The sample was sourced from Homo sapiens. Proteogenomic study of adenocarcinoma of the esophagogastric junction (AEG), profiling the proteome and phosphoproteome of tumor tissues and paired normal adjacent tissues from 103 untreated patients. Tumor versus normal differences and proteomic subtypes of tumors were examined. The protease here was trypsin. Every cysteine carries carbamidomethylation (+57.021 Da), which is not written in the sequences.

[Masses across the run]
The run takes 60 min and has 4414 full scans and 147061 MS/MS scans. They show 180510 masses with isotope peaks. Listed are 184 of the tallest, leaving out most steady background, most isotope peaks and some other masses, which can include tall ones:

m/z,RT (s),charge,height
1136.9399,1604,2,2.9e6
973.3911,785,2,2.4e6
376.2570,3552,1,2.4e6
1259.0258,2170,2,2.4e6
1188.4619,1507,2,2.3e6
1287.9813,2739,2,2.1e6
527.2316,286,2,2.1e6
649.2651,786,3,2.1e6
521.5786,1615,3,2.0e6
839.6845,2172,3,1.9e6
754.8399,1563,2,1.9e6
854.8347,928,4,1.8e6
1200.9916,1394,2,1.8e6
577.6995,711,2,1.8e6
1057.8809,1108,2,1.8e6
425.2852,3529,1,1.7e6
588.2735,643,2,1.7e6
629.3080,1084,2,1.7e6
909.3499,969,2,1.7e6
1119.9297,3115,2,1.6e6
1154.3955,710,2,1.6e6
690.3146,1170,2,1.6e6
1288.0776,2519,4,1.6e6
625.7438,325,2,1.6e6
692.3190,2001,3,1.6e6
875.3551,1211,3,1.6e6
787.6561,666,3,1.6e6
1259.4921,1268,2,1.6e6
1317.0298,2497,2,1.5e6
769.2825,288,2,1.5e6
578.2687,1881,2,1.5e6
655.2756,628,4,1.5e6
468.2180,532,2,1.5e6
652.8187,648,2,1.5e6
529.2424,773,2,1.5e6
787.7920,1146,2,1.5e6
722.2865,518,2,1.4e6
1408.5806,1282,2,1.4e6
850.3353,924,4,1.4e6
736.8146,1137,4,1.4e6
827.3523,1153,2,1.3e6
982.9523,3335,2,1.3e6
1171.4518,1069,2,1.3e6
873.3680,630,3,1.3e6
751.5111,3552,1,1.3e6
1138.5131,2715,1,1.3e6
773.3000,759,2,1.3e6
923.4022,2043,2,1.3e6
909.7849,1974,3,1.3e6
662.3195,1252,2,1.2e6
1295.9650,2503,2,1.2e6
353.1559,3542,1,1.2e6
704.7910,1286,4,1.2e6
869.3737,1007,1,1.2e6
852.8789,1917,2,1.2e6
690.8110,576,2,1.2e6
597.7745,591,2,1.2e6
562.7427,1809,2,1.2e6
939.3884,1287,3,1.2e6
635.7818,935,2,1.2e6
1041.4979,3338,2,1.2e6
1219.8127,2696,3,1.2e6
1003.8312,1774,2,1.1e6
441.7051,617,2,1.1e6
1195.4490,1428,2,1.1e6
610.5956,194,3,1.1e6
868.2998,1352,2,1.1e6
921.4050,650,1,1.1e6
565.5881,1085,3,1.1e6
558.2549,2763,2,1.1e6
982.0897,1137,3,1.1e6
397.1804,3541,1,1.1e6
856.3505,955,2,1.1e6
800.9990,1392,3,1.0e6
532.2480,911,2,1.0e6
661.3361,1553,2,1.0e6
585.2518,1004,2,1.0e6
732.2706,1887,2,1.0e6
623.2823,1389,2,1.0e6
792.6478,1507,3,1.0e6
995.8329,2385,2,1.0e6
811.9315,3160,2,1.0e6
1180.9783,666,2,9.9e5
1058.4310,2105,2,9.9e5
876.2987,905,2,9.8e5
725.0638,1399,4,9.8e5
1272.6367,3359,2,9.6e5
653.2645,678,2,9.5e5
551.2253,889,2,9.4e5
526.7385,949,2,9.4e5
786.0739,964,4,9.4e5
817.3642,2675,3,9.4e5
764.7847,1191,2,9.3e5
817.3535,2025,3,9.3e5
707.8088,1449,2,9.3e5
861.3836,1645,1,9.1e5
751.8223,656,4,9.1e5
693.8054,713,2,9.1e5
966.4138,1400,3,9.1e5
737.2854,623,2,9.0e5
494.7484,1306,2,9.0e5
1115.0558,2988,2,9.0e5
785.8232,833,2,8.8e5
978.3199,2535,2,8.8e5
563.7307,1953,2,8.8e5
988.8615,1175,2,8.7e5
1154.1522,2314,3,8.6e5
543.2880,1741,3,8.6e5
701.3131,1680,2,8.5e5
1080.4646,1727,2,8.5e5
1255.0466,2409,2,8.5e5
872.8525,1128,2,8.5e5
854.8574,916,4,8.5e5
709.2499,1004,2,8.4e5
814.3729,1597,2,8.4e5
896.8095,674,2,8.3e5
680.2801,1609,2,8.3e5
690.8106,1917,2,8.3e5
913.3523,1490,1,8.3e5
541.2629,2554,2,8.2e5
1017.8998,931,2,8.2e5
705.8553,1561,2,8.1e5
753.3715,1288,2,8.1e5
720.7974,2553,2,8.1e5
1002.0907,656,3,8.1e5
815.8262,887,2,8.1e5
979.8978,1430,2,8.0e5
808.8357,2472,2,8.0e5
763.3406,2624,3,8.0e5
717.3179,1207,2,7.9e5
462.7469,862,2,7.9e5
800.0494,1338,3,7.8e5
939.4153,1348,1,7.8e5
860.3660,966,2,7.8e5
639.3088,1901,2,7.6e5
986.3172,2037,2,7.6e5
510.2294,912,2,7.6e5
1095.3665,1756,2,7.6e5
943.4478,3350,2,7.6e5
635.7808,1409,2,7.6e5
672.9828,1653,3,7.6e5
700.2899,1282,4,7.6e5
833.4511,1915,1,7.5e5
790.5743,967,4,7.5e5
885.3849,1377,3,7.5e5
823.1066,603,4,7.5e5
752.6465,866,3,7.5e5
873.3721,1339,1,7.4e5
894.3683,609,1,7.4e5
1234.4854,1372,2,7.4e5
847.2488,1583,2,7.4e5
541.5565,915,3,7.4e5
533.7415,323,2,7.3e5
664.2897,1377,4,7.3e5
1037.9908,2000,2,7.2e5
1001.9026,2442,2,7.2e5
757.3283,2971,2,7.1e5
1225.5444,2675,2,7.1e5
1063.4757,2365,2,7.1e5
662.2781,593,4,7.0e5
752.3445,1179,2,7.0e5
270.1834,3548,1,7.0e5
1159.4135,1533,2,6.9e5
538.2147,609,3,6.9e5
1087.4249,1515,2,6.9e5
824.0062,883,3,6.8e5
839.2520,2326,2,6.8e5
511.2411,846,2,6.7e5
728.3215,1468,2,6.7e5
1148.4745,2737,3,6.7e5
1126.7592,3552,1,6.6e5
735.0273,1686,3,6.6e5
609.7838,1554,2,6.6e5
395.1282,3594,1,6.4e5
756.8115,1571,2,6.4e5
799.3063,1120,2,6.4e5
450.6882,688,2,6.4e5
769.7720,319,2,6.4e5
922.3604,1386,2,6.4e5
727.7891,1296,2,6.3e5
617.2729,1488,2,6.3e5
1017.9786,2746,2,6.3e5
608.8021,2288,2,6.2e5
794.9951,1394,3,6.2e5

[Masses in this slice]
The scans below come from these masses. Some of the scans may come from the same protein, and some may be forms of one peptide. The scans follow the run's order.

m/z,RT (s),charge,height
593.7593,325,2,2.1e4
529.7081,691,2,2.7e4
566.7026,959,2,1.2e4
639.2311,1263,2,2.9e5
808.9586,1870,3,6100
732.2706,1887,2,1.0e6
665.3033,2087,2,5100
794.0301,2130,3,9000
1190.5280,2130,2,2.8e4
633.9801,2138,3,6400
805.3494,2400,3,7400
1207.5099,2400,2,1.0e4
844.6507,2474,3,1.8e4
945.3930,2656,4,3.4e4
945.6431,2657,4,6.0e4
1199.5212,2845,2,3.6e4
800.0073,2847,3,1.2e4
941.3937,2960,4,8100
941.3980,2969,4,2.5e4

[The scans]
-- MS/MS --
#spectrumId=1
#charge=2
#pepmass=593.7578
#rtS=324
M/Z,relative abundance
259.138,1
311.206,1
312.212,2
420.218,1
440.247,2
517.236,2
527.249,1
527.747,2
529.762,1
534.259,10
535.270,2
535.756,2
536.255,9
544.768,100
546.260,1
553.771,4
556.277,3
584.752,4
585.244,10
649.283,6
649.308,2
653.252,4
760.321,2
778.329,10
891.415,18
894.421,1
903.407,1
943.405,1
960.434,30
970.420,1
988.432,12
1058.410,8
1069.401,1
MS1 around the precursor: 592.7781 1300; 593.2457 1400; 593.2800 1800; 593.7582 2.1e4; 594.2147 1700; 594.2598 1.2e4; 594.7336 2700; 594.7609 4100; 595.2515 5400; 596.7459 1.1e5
Assignment: KS[Phospho]LEDNGSTR
Estimated probability: 0.99
Runners-up: none
Source protein: Tensin-1 (TNS1, Q9HBL0)
Explained peaks:
420.22  y4
534.26  y5
649.28  y6
778.33  y7
891.42  y8
1058.41  y9
653.25  b5
259.14  y2-NH3
517.24  y5-NH3
760.32  y7-H2O
960.43  y9-H3PO4
311.21  b3-H3PO4
440.25  b4-H3PO4
544.77  precursor-H3PO4²⁺
584.75  precursor-H2O²⁺
585.24  precursor-NH3²⁺

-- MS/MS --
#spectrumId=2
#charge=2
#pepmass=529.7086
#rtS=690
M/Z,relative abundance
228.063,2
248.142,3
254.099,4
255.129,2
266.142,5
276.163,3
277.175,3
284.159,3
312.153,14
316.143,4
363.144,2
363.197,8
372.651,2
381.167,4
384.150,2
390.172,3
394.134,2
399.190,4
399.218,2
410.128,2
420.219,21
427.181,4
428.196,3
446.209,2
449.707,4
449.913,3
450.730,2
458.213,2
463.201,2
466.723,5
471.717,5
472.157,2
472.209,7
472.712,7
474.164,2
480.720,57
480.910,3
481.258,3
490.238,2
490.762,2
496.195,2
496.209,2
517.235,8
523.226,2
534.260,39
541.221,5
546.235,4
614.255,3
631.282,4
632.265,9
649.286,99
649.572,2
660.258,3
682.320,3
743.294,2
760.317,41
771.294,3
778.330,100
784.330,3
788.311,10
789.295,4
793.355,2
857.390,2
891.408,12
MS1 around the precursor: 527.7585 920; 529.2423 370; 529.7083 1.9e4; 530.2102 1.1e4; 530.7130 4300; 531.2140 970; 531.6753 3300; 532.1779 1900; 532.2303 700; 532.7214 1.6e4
Against scan 1, this peptide measures about 128.10 Da lighter. Shared peaks include scan 1's y4, y5, y6, y7 and y8.
Assignment: S[Phospho]LEDNGSTR
Estimated probability: 0.99
Runners-up: none
Source protein: Tensin-1 (TNS1, Q9HBL0)
Explained peaks:
276.16  y2
363.20  y3
420.22  y4
534.26  y5
649.29  y6
778.33  y7
891.41  y8
446.21  y8²⁺
410.13  b3
517.24  y5-NH3
631.28  y6-H2O
632.27  y6-NH3
316.14  y6-H2O²⁺
760.32  y7-H2O
312.15  b3-H3PO4
427.18  b4-H3PO4
541.22  b5-H3PO4
480.72  precursor-H3PO4²⁺

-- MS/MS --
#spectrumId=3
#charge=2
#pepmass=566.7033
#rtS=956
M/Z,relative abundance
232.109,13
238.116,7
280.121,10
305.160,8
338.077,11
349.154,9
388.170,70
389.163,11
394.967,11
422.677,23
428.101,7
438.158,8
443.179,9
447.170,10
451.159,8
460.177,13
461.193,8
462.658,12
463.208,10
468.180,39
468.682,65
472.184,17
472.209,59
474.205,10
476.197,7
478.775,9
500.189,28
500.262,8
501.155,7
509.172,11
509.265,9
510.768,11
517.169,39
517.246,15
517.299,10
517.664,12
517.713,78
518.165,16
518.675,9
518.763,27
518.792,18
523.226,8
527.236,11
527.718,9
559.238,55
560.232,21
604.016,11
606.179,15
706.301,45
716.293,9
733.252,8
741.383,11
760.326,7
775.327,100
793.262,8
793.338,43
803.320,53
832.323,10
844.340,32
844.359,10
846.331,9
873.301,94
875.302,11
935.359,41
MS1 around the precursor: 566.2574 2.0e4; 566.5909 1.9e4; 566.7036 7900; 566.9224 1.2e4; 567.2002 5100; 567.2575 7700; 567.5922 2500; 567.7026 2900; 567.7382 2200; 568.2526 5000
Assignment: VCS[Phospho]FSCHR
Estimated probability: 0.99
Runners-up: none
Source protein: Tensin-1 (TNS1, Q9HBL0)
Explained peaks:
472.21  y3
559.24  y4
280.12  y4²⁺
706.30  y5
873.30  y6
517.17  y7²⁺
775.33  y6-H3PO4
388.17  y6-H3PO4²⁺
935.36  y7-H3PO4
468.18  y7-H3PO4²⁺
476.20  b4-H3PO4
232.11  a2
517.71  precursor-H3PO4²⁺

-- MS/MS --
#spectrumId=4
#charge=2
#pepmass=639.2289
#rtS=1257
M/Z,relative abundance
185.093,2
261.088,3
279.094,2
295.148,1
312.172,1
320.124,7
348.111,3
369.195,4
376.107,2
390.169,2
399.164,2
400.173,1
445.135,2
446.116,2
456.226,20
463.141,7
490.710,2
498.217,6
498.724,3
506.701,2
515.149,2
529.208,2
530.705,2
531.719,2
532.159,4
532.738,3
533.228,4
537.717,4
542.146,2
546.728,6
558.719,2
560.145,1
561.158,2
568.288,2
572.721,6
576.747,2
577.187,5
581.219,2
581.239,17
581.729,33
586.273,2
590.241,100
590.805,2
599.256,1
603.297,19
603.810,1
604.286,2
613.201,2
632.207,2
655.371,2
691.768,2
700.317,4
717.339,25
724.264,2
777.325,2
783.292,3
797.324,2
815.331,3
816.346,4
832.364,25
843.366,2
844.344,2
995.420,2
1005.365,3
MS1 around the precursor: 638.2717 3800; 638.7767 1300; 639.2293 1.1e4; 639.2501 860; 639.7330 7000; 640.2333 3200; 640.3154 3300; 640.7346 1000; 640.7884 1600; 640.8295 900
Assignment: DS[Phospho]YDNFSGHR
Estimated probability: 0.99
Runners-up: none
Source protein: Tensin-1 (TNS1, Q9HBL0)
Explained peaks:
312.17  y2
369.20  y3
456.23  y4
603.30  y5
717.34  y6
832.36  y7
995.42  y8
498.22  y8²⁺
295.15  y2-NH3
586.27  y5-NH3
700.32  y6-NH3
815.33  y7-NH3
532.74  y9-H3PO4²⁺
572.72  y9-H2O²⁺
348.11  b3-H3PO4
463.14  b4-H3PO4
577.19  b5-H3PO4
724.26  b6-H3PO4
1005.37  b9-H3PO4
590.24  precursor-H3PO4²⁺
279.09  int YD

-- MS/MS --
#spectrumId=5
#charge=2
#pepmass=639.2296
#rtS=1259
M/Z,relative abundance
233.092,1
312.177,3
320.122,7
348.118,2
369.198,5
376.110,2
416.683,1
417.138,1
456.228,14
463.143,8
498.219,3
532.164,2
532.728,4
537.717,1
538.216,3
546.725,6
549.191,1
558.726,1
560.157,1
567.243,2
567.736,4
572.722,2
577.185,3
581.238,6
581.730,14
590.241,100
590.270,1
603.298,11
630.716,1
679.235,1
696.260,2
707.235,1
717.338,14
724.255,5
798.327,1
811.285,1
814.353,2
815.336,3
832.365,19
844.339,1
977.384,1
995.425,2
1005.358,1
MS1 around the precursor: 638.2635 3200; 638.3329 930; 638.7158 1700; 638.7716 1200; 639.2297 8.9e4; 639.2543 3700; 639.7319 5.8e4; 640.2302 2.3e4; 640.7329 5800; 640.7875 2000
The same precursor as scan 4 and at about the same time. Shared peaks include that scan's y2, y3, y4, y5, y6, y7, y8 and y8²⁺.
Assignment: DS[Phospho]YDNFSGHR
Estimated probability: 0.99
Runners-up: none
Source protein: Tensin-1 (TNS1, Q9HBL0)
Explained peaks:
312.18  y2
369.20  y3
456.23  y4
603.30  y5
717.34  y6
832.37  y7
416.68  y7²⁺
995.43  y8
498.22  y8²⁺
814.35  y7-H2O
815.34  y7-NH3
532.73  y9-H3PO4²⁺
348.12  b3-H3PO4
463.14  b4-H3PO4
577.19  b5-H3PO4
724.26  b6-H3PO4
811.29  b7-H3PO4
1005.36  b9-H3PO4
590.24  precursor-H3PO4²⁺
630.72  precursor-NH3²⁺

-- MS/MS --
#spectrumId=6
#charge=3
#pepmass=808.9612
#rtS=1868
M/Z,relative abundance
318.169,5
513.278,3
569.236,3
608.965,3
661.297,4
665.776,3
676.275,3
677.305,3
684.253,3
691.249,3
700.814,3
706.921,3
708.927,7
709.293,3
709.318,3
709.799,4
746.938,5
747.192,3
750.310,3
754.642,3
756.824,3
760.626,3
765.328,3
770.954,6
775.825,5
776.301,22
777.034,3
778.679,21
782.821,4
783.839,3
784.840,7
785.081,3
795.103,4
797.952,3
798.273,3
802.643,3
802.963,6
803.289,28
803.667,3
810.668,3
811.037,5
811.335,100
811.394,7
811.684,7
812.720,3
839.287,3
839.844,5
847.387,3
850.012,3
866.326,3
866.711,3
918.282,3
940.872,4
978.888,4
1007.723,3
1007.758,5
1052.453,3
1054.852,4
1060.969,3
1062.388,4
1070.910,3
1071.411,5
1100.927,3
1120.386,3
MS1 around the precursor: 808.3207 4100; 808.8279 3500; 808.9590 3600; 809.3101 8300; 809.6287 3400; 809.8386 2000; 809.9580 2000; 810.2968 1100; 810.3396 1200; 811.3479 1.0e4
Assignment: WDS[Phospho]YDNFSGHRDDGMEDGNK
Estimated probability: 0.85
Runners-up: none
Source protein: a variant or close relative of Tensin-1 (TNS1, Q9HBL0)
Explained peaks:
750.31  y7
665.78  y12²⁺
709.29  y13²⁺
782.82  y14²⁺
839.84  y15²⁺
978.89  y17²⁺
1062.39  y18²⁺
746.94  y19³⁺
747.19  b5
1070.91  y19-H3PO4²⁺
776.30  precursor-H3PO4³⁺
802.96  precursor-H2O³⁺
803.29  precursor-NH3³⁺
709.80  y13²⁺ M+1
1071.41  y19-H3PO4²⁺ M+1

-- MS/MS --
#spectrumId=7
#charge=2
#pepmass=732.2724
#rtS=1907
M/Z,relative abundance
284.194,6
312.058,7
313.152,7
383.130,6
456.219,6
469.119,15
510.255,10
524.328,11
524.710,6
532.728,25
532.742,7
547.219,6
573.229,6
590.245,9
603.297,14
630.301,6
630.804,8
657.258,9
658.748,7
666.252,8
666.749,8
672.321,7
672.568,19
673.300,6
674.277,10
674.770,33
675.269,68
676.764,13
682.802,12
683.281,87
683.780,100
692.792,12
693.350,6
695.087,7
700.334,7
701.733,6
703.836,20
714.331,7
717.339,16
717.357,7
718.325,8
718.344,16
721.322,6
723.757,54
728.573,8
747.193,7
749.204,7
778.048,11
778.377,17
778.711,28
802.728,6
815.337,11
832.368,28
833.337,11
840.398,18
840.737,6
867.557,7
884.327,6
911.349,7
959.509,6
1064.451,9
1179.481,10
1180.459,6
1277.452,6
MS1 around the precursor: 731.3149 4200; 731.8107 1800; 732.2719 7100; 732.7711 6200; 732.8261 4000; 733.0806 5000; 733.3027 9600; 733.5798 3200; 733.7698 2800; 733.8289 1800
Against scan 5, the neutral mass is about 186.09 Da heavier. The peaks in common include scan 5's y5, y6 and y7.
Assignment: WDS[Phospho]YDNFSGHR
Estimated probability: 0.99
Runners-up: none
Source protein: Tensin-1 (TNS1, Q9HBL0)
Explained peaks:
603.30  y5
717.34  y6
832.37  y7
1277.45  y10
747.19  b5
815.34  y7-NH3
1064.45  y9-H3PO4
532.73  y9-H3PO4²⁺
1179.48  y10-H3PO4
590.25  y10-H3PO4²⁺
683.28  precursor-H3PO4²⁺
723.76  precursor-NH3²⁺
683.78  precursor-H3PO4²⁺ M+1

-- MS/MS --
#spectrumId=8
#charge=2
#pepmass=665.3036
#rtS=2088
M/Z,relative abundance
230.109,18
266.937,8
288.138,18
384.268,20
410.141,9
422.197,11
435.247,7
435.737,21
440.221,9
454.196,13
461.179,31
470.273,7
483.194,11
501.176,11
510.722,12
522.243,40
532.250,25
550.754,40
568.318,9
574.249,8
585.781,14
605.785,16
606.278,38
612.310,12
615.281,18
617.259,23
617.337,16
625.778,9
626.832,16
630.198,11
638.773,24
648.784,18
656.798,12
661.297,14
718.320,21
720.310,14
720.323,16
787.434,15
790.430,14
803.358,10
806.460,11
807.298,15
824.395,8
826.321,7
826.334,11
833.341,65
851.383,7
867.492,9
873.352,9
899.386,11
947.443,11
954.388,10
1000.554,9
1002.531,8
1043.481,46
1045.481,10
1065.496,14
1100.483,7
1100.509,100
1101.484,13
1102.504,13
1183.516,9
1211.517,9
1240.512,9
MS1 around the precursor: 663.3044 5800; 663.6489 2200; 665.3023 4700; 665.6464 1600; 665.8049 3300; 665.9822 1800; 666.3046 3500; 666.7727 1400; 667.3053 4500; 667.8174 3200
Assignment: TQGPLDGSLY[Phospho]AK
Estimated probability: 0.99
Runners-up: none
Source protein: Tensin-1 (TNS1, Q9HBL0)
Explained peaks:
461.18  y3
661.30  y5
718.32  y6
833.34  y7
1043.48  y9
522.24  y9²⁺
1100.51  y10
550.75  y10²⁺
230.11  b2
612.31  b6
1183.52  b11
1211.52  y11-NH3
605.79  y11-H2O²⁺
606.28  y11-NH3²⁺
656.80  precursor-NH3²⁺
501.18  int GSLY[Phospho]

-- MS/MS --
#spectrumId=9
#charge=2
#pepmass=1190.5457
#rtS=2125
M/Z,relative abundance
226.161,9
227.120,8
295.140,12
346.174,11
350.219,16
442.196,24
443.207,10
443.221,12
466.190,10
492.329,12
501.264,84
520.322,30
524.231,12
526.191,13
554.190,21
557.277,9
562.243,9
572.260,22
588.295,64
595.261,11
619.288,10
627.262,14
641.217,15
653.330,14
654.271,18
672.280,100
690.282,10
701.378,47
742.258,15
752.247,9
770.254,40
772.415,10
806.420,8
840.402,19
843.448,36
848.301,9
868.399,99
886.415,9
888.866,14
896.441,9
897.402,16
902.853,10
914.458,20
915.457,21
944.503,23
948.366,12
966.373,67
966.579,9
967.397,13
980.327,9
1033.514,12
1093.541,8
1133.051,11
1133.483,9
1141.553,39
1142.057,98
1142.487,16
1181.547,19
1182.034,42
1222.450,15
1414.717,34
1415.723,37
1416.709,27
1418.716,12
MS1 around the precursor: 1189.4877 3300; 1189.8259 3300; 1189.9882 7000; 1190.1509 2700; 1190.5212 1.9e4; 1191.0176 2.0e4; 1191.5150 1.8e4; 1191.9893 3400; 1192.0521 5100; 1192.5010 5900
Assignment: TDKT[Phospho]DEPVPGASSATAALSPQEK
Estimated probability: 0.65
Runners-up: T[Phospho]DKTDEPVPGASSATAALSPQEK [0.30]
These differ only in where the modification sits.
Source protein: Tensin-1 (TNS1, Q9HBL0)
Explained peaks, taking the likeliest candidate:
501.26  y4
588.30  y5
701.38  y6
772.42  y7
843.45  y8
944.50  y9
1414.72  y15
526.19  b4
641.22  b5
770.25  b6
966.37  b8
1033.51  y21-H3PO4²⁺
672.28  b6-H3PO4
752.25  b6-H2O
868.40  b8-H3PO4
948.37  b8-H2O
742.26  a6
1141.55  precursor-H3PO4²⁺
1181.55  precursor-H2O²⁺
1182.03  precursor-NH3²⁺
1142.06  precursor-H3PO4²⁺ M+1
1415.72  y15 M+1

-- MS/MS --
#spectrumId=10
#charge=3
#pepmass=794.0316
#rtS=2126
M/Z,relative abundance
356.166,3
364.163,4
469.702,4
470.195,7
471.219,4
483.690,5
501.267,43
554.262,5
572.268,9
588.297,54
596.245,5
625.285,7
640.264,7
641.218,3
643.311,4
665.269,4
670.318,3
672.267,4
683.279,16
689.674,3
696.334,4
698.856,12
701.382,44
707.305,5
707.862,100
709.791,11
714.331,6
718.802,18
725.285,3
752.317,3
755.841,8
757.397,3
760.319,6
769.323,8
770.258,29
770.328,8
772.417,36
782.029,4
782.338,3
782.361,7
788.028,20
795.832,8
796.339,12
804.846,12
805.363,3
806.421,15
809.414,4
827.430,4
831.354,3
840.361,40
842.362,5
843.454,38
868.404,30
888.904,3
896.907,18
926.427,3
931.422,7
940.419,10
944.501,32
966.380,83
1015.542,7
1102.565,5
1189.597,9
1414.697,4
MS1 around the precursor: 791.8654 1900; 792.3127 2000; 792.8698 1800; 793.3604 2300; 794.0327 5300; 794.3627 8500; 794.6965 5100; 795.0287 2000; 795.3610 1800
Assignment: T[Phospho]DKTDEPVPGASSATAALSPQEK
Estimated probability: 0.85
Runners-up: TDKT[Phospho]DEPVPGASSATAALSPQEK [0.10]
These differ only in where the modification sits.
Source protein: Tensin-1 (TNS1, Q9HBL0)
Explained peaks, taking the likeliest candidate:
501.27  y4
588.30  y5
701.38  y6
772.42  y7
843.45  y8
944.50  y9
1015.54  y10
1102.57  y11
1189.60  y12
1414.70  y15
707.86  y15²⁺
757.40  y16²⁺
641.22  b5
770.26  b6
966.38  b8
483.69  b8²⁺
596.25  b11²⁺
683.28  b13²⁺
718.80  b14²⁺
769.32  b15²⁺
804.85  b16²⁺
840.36  b17²⁺
896.91  b18²⁺
940.42  b19²⁺
698.86  y15-H2O²⁺
868.40  b8-H3PO4
709.79  b14-H2O²⁺
760.32  b15-H2O²⁺
795.83  b16-H2O²⁺
796.34  b16-NH3²⁺
831.35  b17-H2O²⁺
931.42  b19-H2O²⁺
788.03  precursor-H2O³⁺
471.22  int PGASSA

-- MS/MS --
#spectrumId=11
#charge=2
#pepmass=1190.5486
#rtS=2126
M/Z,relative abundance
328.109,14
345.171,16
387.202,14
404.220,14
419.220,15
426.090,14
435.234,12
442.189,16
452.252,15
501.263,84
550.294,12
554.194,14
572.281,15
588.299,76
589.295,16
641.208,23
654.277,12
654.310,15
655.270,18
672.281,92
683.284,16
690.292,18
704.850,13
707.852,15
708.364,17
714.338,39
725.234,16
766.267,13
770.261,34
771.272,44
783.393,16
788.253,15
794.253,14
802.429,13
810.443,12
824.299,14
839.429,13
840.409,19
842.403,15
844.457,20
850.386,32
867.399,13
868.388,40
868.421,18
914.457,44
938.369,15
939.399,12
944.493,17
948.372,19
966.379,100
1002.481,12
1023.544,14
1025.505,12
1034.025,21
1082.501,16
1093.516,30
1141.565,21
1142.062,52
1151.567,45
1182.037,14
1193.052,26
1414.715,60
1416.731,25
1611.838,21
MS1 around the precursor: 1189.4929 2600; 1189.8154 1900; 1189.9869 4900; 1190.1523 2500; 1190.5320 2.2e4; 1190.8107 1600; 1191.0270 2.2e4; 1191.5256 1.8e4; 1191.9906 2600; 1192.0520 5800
The same neutral mass as scan 10, at another charge and at about the same time. A modification may sit on another residue here, which would move the fragments between the two sites. Recurring here: that scan's b6, b8, b13²⁺, y4, y5, y9, y15 and y15²⁺.
Assignment: TDKT[Phospho]DEPVPGASSATAALSPQEK
Estimated probability: 0.90
Runners-up: T[Phospho]DKTDEPVPGASSATAALSPQEK [0.05]
These differ only in where the modification sits.
Source protein: Tensin-1 (TNS1, Q9HBL0)
Explained peaks, taking the likeliest candidate:
404.22  y3
501.26  y4
588.30  y5
944.49  y9
1414.72  y15
707.85  y15²⁺
1082.50  y21²⁺
345.17  b3
641.21  b5
770.26  b6
966.38  b8
683.28  b13²⁺
672.28  b6-H3PO4
868.42  b8-H3PO4
948.37  b8-H2O
1093.52  b11-H3PO4
1141.57  precursor-H3PO4²⁺
1182.04  precursor-NH3²⁺
426.09  int T[Phospho]DE
442.19  int SPQE
1142.06  precursor-H3PO4²⁺ M+1

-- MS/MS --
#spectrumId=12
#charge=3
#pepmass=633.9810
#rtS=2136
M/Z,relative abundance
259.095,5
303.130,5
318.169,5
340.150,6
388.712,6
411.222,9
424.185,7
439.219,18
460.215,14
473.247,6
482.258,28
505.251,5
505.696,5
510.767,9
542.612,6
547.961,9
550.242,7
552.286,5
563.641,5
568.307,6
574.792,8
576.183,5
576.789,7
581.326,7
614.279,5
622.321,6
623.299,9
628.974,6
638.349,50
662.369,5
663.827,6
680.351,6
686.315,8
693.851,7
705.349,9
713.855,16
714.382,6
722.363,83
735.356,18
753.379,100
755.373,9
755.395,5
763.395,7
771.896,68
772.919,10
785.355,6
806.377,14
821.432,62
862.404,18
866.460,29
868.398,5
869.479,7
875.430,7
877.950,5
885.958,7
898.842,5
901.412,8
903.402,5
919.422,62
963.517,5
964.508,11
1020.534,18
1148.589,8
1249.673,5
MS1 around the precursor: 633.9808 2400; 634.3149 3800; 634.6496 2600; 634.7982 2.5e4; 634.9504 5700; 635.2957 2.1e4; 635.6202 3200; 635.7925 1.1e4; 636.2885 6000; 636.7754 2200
Assignment: EEVVGHTQGPLDGSLYAK
Estimated probability: 0.99
Runners-up: none
Source protein: Tensin-1 (TNS1, Q9HBL0)
Explained peaks:
581.33  y5
638.35  y6
753.38  y7
866.46  y8
963.52  y9
482.26  y9²⁺
1020.53  y10
510.77  y10²⁺
1148.59  y11
574.79  y11²⁺
693.85  y13²⁺
722.36  y14²⁺
771.90  y15²⁺
821.43  y16²⁺
885.96  y17²⁺
259.10  b2
735.36  y7-H2O
473.25  y9-H2O²⁺
713.86  y14-NH3²⁺
763.40  y15-NH3²⁺
340.15  b3-H2O
439.22  b4-H2O
862.40  b8-H2O
919.42  b9-H2O
460.22  b9-H2O²⁺

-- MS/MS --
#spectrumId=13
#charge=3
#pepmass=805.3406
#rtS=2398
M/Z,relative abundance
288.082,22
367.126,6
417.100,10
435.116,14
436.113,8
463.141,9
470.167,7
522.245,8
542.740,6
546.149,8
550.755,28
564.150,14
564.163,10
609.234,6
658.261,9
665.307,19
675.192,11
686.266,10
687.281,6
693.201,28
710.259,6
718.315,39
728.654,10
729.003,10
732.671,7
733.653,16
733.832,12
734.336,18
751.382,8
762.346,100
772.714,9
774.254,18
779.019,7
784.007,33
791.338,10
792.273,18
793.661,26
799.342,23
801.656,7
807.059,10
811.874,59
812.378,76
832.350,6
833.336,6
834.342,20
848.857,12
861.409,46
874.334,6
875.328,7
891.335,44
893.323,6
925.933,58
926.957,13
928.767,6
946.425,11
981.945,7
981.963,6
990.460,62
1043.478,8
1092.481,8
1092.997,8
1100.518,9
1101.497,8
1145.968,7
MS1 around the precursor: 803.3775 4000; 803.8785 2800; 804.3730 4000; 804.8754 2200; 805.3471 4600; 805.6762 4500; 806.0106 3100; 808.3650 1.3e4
Compared with scan 8, the neutral mass is about 1084.41 Da heavier. The peaks in common include that scan's y6, y7, y9, y9²⁺, y10 and y10²⁺.
Assignment: DDGM[Oxidation]EEVVGHTQGPLDGSLY[Phospho]AK
Estimated probability: 0.99
Runners-up: none
Source protein: Tensin-1 (TNS1, Q9HBL0)
Explained peaks:
718.32  y6
833.34  y7
946.43  y8
1043.48  y9
522.25  y9²⁺
1100.52  y10
550.76  y10²⁺
665.31  y12²⁺
733.83  y13²⁺
762.35  y14²⁺
811.87  y15²⁺
861.41  y16²⁺
925.93  y17²⁺
990.46  y18²⁺
1092.48  y20²⁺
728.65  y20³⁺
288.08  b3
435.12  b4
564.16  b5
693.20  b6
792.27  b7
891.34  b8
686.27  b13²⁺
791.34  b15²⁺
848.86  b16²⁺
981.95  y18-NH3²⁺
417.10  b4-H2O
546.15  b5-H2O
675.19  b6-H2O
774.25  b7-H2O
784.01  precursor-CH4SO³⁺
799.34  precursor-H2O³⁺
734.34  y13²⁺ M+1
812.38  y15²⁺ M+1

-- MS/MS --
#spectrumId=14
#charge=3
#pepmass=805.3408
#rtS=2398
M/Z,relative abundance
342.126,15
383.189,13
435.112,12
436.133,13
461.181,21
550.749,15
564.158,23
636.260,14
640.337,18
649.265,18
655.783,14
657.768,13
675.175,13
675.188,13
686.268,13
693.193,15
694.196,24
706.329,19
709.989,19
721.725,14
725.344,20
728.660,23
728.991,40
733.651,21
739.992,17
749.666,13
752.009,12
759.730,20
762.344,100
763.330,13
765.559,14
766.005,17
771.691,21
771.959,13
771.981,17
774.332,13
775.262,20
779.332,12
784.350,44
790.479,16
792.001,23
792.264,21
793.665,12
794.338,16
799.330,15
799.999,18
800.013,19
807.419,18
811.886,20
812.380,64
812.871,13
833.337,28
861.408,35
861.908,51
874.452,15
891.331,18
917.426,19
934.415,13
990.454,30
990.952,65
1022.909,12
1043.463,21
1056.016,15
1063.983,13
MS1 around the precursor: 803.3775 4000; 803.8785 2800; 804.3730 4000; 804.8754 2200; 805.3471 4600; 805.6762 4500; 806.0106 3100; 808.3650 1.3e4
The same precursor as scan 13 and at about the same time. The peaks in common include that scan's y7, y9, y10²⁺, y14²⁺, y15²⁺, y16²⁺, y18²⁺ and y20³⁺.
Assignment: DDGM[Oxidation]EEVVGHTQGPLDGSLY[Phospho]AK
Estimated probability: 0.85
Runners-up: none
Source protein: Tensin-1 (TNS1, Q9HBL0)
Explained peaks:
461.18  y3
833.34  y7
1043.46  y9
550.75  y10²⁺
762.34  y14²⁺
811.89  y15²⁺
861.41  y16²⁺
990.45  y18²⁺
1063.98  y19²⁺
728.66  y20³⁺
435.11  b4
564.16  b5
693.19  b6
792.26  b7
891.33  b8
657.77  b12²⁺
686.27  b13²⁺
917.43  y17-NH3²⁺
675.19  b6-H2O
649.27  b12-NH3²⁺
799.33  precursor-H2O³⁺
383.19  int GPLD
728.99  y20³⁺ M+1
861.91  y16²⁺ M+1
990.95  y18²⁺ M+1

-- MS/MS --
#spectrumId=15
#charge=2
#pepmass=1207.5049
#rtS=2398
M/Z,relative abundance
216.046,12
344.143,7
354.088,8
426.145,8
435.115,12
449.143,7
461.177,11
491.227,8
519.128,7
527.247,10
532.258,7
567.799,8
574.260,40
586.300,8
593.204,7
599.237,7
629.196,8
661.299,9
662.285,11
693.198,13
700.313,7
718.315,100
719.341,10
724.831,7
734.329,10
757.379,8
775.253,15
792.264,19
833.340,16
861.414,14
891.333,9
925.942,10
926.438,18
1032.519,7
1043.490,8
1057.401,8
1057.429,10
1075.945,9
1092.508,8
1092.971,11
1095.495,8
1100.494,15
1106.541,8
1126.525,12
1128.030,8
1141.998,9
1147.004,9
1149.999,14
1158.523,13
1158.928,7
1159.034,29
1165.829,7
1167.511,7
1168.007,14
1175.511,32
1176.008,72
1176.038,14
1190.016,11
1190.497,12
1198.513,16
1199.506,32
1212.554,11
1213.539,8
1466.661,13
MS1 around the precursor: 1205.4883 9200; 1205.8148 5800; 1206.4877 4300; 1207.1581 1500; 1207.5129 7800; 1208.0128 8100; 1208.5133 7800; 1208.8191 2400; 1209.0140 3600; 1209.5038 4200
Same neutral mass as scan 13, at another charge and at about the same time. Recurring here: scan 13's b7, b8, y6, y7, y9, y10, y16²⁺ and y17²⁺.
Assignment: DDGM[Oxidation]EEVVGHTQGPLDGSLY[Phospho]AK
Estimated probability: 0.99
Runners-up: none
Source protein: Tensin-1 (TNS1, Q9HBL0)
Explained peaks:
461.18  y3
574.26  y4
661.30  y5
718.32  y6
833.34  y7
1043.49  y9
1100.49  y10
1466.66  y13
861.41  y16²⁺
925.94  y17²⁺
1150.00  y21²⁺
435.12  b4
693.20  b6
792.26  b7
891.33  b8
700.31  y6-H2O
724.83  y13-H2O²⁺
1158.52  precursor-H3PO4²⁺
1175.51  precursor-CH4SO²⁺
1198.51  precursor-H2O²⁺
926.44  y17²⁺ M+1
1159.03  precursor-H3PO4²⁺ M+1
1176.01  precursor-CH4SO²⁺ M+1

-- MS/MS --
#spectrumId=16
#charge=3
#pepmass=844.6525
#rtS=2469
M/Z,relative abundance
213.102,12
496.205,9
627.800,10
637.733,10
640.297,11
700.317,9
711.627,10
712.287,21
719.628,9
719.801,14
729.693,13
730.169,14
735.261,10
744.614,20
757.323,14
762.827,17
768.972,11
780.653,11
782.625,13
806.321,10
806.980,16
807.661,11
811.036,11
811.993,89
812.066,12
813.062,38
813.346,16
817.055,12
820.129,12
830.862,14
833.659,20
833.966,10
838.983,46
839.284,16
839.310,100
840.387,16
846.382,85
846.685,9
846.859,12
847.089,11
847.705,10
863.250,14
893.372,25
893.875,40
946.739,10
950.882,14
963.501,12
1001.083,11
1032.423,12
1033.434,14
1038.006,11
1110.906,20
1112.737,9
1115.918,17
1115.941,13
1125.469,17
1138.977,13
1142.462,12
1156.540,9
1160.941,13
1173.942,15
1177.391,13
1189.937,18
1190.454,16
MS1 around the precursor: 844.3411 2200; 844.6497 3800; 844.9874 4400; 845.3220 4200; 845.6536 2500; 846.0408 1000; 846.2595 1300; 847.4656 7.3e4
Assignment: WDS[Phospho]YDNFSGHRDDGMEEVVGH
Estimated probability: 0.40
Runners-up: WDSY[Phospho]DNFSGHRDDGMEEVVGH [0.30]
These differ only in where the modification sits.
Source protein: Tensin-1 (TNS1, Q9HBL0), if the peptide is right
Explained peaks, taking the likeliest candidate:
213.10  y2
762.83  y14²⁺
893.37  y16²⁺
950.88  y17²⁺
1032.42  y18²⁺
1115.92  y19²⁺
782.63  y20³⁺
1110.91  b18²⁺
811.99  precursor-H3PO4³⁺
838.98  precursor-NH3³⁺
839.31  precursor-NH3³⁺ M+1
893.88  y16²⁺ M+1

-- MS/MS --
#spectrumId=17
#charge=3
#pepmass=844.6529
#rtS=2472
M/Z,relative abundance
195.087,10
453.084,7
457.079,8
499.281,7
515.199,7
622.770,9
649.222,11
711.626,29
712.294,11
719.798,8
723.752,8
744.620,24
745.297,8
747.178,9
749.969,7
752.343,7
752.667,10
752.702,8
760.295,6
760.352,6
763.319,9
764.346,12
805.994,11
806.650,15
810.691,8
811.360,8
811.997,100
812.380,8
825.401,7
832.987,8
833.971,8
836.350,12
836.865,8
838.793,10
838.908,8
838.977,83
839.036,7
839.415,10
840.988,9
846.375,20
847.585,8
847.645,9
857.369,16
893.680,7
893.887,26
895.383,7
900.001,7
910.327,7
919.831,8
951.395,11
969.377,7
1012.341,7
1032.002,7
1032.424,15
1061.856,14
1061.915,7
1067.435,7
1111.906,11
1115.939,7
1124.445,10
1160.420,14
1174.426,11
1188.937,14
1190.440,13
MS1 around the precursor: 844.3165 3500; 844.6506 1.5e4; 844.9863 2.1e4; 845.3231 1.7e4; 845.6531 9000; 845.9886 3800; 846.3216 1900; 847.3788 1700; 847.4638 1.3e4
Assignment: WDS[Phospho]YDNFSGHRDDGMEEVVGH
Estimated probability: 0.98
Runners-up: none
Source protein: Tensin-1 (TNS1, Q9HBL0)
Explained peaks:
857.37  y8
836.35  y15²⁺
1032.42  y18²⁺
1115.94  y19²⁺
1160.42  b19²⁺
1188.94  b20²⁺
195.09  y2-H2O
1124.45  y20-H3PO4²⁺
649.22  b5-H3PO4
910.33  b7-H3PO4
1061.92  b18-H3PO4²⁺
812.00  precursor-H3PO4³⁺
838.98  precursor-NH3³⁺

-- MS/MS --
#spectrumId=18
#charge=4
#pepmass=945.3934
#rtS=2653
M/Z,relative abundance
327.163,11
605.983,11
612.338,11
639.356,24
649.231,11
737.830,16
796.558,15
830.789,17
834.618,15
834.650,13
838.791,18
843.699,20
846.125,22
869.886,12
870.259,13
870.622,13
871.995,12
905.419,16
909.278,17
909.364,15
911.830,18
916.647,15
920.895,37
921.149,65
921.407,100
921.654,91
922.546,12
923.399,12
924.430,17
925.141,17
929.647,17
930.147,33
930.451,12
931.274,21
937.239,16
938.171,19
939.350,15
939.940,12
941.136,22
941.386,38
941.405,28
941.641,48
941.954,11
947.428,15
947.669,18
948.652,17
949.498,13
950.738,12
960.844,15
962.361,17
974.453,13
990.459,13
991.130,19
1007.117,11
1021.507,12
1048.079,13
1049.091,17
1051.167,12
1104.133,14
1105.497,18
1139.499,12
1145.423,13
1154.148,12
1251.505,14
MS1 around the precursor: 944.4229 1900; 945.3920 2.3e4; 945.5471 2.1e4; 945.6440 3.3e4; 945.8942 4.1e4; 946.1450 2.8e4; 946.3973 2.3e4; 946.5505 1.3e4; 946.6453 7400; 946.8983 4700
Assignment: WDSYDNFSGHRDDGM[Oxidation]EEVVGHTQGPLDGS[Phospho]LYAK
Estimated probability: 0.30
Runners-up: WDSYDNFSGHRDDGM[Oxidation]EEVVGHTQGPLDGSLY[Phospho]AK [0.15]
These differ only in where the modification sits.
Source protein: Tensin-1 (TNS1, Q9HBL0), if the peptide is right
Explained peaks, taking the likeliest candidate:
990.46  y18²⁺
649.23  b5-H2O
920.90  precursor-H3PO4⁴⁺
941.14  precursor-NH3⁴⁺
921.15  precursor-H3PO4⁴⁺ M+1
921.41  precursor-H3PO4⁴⁺ M+2
921.65  precursor-H3PO4⁴⁺ M+3
941.39  precursor-NH3⁴⁺ M+1
941.64  precursor-NH3⁴⁺ M+2

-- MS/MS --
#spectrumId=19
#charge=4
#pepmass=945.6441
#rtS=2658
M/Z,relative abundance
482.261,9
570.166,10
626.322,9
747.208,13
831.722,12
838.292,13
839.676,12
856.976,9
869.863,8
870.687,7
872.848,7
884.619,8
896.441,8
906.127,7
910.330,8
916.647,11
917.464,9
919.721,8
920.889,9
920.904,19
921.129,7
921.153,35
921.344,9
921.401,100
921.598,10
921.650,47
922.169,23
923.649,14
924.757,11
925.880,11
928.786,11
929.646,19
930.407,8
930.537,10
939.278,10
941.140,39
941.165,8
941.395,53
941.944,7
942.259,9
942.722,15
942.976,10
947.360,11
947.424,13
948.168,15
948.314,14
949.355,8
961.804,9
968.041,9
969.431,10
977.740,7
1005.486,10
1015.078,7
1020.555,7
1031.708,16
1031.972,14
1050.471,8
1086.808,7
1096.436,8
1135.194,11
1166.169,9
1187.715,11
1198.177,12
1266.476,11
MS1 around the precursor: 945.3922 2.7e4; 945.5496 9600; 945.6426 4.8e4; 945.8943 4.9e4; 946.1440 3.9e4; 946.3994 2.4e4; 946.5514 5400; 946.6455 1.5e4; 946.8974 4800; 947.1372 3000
Assignment: no reliable match

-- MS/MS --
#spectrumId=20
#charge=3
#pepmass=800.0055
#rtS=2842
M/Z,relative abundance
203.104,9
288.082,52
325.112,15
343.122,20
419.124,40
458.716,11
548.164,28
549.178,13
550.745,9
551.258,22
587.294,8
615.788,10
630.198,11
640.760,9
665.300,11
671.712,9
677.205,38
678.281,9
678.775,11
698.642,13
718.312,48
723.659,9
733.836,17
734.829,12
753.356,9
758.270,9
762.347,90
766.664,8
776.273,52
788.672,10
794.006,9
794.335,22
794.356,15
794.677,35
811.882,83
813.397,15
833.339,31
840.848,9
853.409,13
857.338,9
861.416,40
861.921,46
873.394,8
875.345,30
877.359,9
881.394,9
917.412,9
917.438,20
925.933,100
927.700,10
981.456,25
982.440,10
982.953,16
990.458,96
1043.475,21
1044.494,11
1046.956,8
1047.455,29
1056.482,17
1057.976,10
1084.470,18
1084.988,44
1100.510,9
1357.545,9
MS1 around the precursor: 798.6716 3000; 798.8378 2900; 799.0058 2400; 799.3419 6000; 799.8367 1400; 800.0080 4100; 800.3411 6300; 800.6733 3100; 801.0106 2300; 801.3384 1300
Against scan 15, the neutral mass is about 16.00 Da lighter. Recurring here: that scan's y6, y7, y9, y10, y16²⁺ and y17²⁺. Moved by the same mass: scan 15's b4 to 419.12, b6 to 677.21, b7 to 776.27, b8 to 875.35.
Assignment: DDGMEEVVGHTQGPLDGSLY[Phospho]AK
Estimated probability: 0.99
Runners-up: none
Source protein: Tensin-1 (TNS1, Q9HBL0)
Explained peaks:
718.31  y6
833.34  y7
1043.48  y9
1100.51  y10
550.75  y10²⁺
665.30  y12²⁺
733.84  y13²⁺
762.35  y14²⁺
811.88  y15²⁺
861.42  y16²⁺
925.93  y17²⁺
990.46  y18²⁺
1084.47  y20²⁺
288.08  b3
419.12  b4
548.16  b5
677.21  b6
776.27  b7
875.35  b8
678.28  b13²⁺
840.85  b16²⁺
917.41  y17-NH3²⁺
981.46  y18-H2O²⁺
1046.96  y19-H2O²⁺
1047.46  y19-NH3²⁺
758.27  b7-H2O
857.34  b8-H2O
640.76  b12-H2O²⁺
794.01  precursor-H2O³⁺
794.34  precursor-NH3³⁺
861.92  y16²⁺ M+1

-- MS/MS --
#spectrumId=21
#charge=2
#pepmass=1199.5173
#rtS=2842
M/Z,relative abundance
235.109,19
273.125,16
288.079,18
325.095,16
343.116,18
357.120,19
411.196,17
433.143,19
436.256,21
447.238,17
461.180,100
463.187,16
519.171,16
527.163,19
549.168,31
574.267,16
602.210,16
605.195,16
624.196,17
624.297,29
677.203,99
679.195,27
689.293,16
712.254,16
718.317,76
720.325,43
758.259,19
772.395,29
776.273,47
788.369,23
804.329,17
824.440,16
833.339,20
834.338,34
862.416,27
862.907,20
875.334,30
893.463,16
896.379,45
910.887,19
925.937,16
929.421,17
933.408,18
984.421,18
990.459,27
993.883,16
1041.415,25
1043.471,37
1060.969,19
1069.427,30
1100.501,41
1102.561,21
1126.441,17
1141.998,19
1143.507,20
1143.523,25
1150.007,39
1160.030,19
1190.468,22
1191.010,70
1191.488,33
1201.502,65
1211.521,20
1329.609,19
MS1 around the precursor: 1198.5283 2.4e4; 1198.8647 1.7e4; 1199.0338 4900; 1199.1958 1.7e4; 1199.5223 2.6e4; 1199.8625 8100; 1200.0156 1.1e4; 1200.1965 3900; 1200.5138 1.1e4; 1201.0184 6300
The same neutral mass as scan 20, at another charge and at about the same time. Recurring here: that scan's b7, b8, y6, y7, y9, y10, y17²⁺ and y18²⁺.
Assignment: DDGMEEVVGHTQGPLDGSLY[Phospho]AK
Estimated probability: 0.99
Runners-up: none
Source protein: Tensin-1 (TNS1, Q9HBL0)
Explained peaks:
461.18  y3
574.27  y4
718.32  y6
833.34  y7
1043.47  y9
1100.50  y10
1329.61  y12
925.94  y17²⁺
990.46  y18²⁺
1142.00  y21²⁺
288.08  b3
677.20  b6
776.27  b7
875.33  b8
1069.43  b10
1211.52  y11-NH3
758.26  b7-H2O
1191.01  precursor-NH3²⁺
357.12  int LY[Phospho]

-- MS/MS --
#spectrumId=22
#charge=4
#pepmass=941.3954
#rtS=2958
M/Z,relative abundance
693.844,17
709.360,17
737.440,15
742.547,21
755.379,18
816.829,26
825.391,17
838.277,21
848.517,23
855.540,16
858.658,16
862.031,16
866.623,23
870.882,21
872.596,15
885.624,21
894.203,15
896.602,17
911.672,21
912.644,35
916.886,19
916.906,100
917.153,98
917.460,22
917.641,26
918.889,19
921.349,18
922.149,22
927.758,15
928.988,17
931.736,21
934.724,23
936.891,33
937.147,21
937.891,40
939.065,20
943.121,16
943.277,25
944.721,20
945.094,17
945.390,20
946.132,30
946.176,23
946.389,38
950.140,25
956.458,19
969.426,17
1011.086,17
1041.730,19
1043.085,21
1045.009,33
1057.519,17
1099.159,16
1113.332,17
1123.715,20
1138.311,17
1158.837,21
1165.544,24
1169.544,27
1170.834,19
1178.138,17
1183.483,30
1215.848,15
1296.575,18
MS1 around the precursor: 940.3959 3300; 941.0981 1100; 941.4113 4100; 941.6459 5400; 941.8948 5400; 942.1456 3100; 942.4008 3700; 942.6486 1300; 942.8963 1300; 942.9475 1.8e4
Assignment: WDSYDNFSGHRDDGMEEVVGHTQGPLDGS[Phospho]LYAK
Estimated probability: 0.30
Runners-up: WDSYDNFSGHRDDGMEEVVGHTQGPLDGSLY[Phospho]AK [0.10]; WDSY[Phospho]DNFSGHRDDGMEEVVGHTQGPLDGSLYAK [0.10]
These differ only in where the modification sits.
Source protein: Tensin-1 (TNS1, Q9HBL0), if the peptide is right
Explained peaks, taking the likeliest candidate:
916.91  precursor-H3PO4⁴⁺
936.89  precursor-H2O⁴⁺
937.15  precursor-NH3⁴⁺
917.15  precursor-H3PO4⁴⁺ M+1

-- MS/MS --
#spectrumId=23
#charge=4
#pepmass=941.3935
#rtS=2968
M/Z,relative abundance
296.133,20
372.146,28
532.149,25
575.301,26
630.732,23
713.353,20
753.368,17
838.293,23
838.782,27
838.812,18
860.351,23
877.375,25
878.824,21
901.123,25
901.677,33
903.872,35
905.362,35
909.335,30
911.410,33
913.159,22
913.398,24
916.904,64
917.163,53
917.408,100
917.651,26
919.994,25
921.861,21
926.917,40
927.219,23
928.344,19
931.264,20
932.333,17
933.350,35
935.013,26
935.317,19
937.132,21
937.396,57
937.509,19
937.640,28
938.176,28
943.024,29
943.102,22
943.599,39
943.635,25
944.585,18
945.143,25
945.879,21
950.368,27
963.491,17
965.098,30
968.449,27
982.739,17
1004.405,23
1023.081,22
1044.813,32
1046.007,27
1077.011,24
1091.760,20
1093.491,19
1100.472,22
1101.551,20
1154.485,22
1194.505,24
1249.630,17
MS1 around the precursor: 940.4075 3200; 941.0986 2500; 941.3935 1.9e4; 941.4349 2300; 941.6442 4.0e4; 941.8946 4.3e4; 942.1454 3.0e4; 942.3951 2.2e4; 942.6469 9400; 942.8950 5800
Assignment: WDSY[Phospho]DNFSGHRDDGMEEVVGHTQGPLDGSLYAK
Estimated probability: 0.30
Runners-up: WDSYDNFS[Phospho]GHRDDGMEEVVGHTQGPLDGSLYAK [0.15]; WDS[Phospho]YDNFSGHRDDGMEEVVGHTQGPLDGSLYAK [0.10]
These differ only in where the modification sits.
Source protein: Tensin-1 (TNS1, Q9HBL0), if the peptide is right
Explained peaks, taking the likeliest candidate:
753.37  y7
963.49  y9
1249.63  y12
1154.49  y31³⁺
838.29  b13²⁺
932.33  b15²⁺
713.35  y14-H2O²⁺
1093.49  y21-NH3²⁺
916.90  precursor-H3PO4⁴⁺
937.13  precursor-NH3⁴⁺

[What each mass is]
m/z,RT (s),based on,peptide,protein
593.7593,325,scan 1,KS[Phospho]LEDNGSTR,TNS1
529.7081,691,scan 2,S[Phospho]LEDNGSTR,TNS1
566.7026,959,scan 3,VCS[Phospho]FSCHR,TNS1
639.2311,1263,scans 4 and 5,DS[Phospho]YDNFSGHR,TNS1
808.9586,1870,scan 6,WDS[Phospho]YDNFSGHRDDGMEDGNK,a variant or close relative of TNS1
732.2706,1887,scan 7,WDS[Phospho]YDNFSGHR,TNS1
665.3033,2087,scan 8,TQGPLDGSLY[Phospho]AK,TNS1
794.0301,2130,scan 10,T[Phospho]DKTDEPVPGASSATAALSPQEK (site uncertain),TNS1
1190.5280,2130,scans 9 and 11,TDKT[Phospho]DEPVPGASSATAALSPQEK (site uncertain),TNS1
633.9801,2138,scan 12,EEVVGHTQGPLDGSLYAK,TNS1
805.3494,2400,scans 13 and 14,DDGM[Oxidation]EEVVGHTQGPLDGSLY[Phospho]AK,TNS1
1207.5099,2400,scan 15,DDGM[Oxidation]EEVVGHTQGPLDGSLY[Phospho]AK,TNS1
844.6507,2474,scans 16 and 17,WDS[Phospho]YDNFSGHRDDGMEEVVGH,TNS1
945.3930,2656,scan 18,WDSYDNFSGHRDDGM[Oxidation]EEVVGHTQGPLDGS[Phospho]LYAK (only a guess),"TNS1, if the peptide is right"
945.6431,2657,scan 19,no label,-
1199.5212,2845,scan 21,DDGMEEVVGHTQGPLDGSLY[Phospho]AK,TNS1
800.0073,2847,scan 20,DDGMEEVVGHTQGPLDGSLY[Phospho]AK,TNS1
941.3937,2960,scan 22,WDSYDNFSGHRDDGMEEVVGHTQGPLDGS[Phospho]LYAK (only a guess),"TNS1, if the peptide is right"
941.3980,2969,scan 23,WDSY[Phospho]DNFSGHRDDGMEEVVGHTQGPLDGSLYAK (only a guess),"TNS1, if the peptide is right"

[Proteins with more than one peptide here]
- Scans 1, 2, 3, 4, 5, 6, 7, 8, 9, 10, 11, 12, 13, 14, 15, 17, 20 and 21: 11 peptides of Tensin-1 (TNS1, Q9HBL0) or of its close relatives. Scans 16, 18, 22 and 23 may belong here too.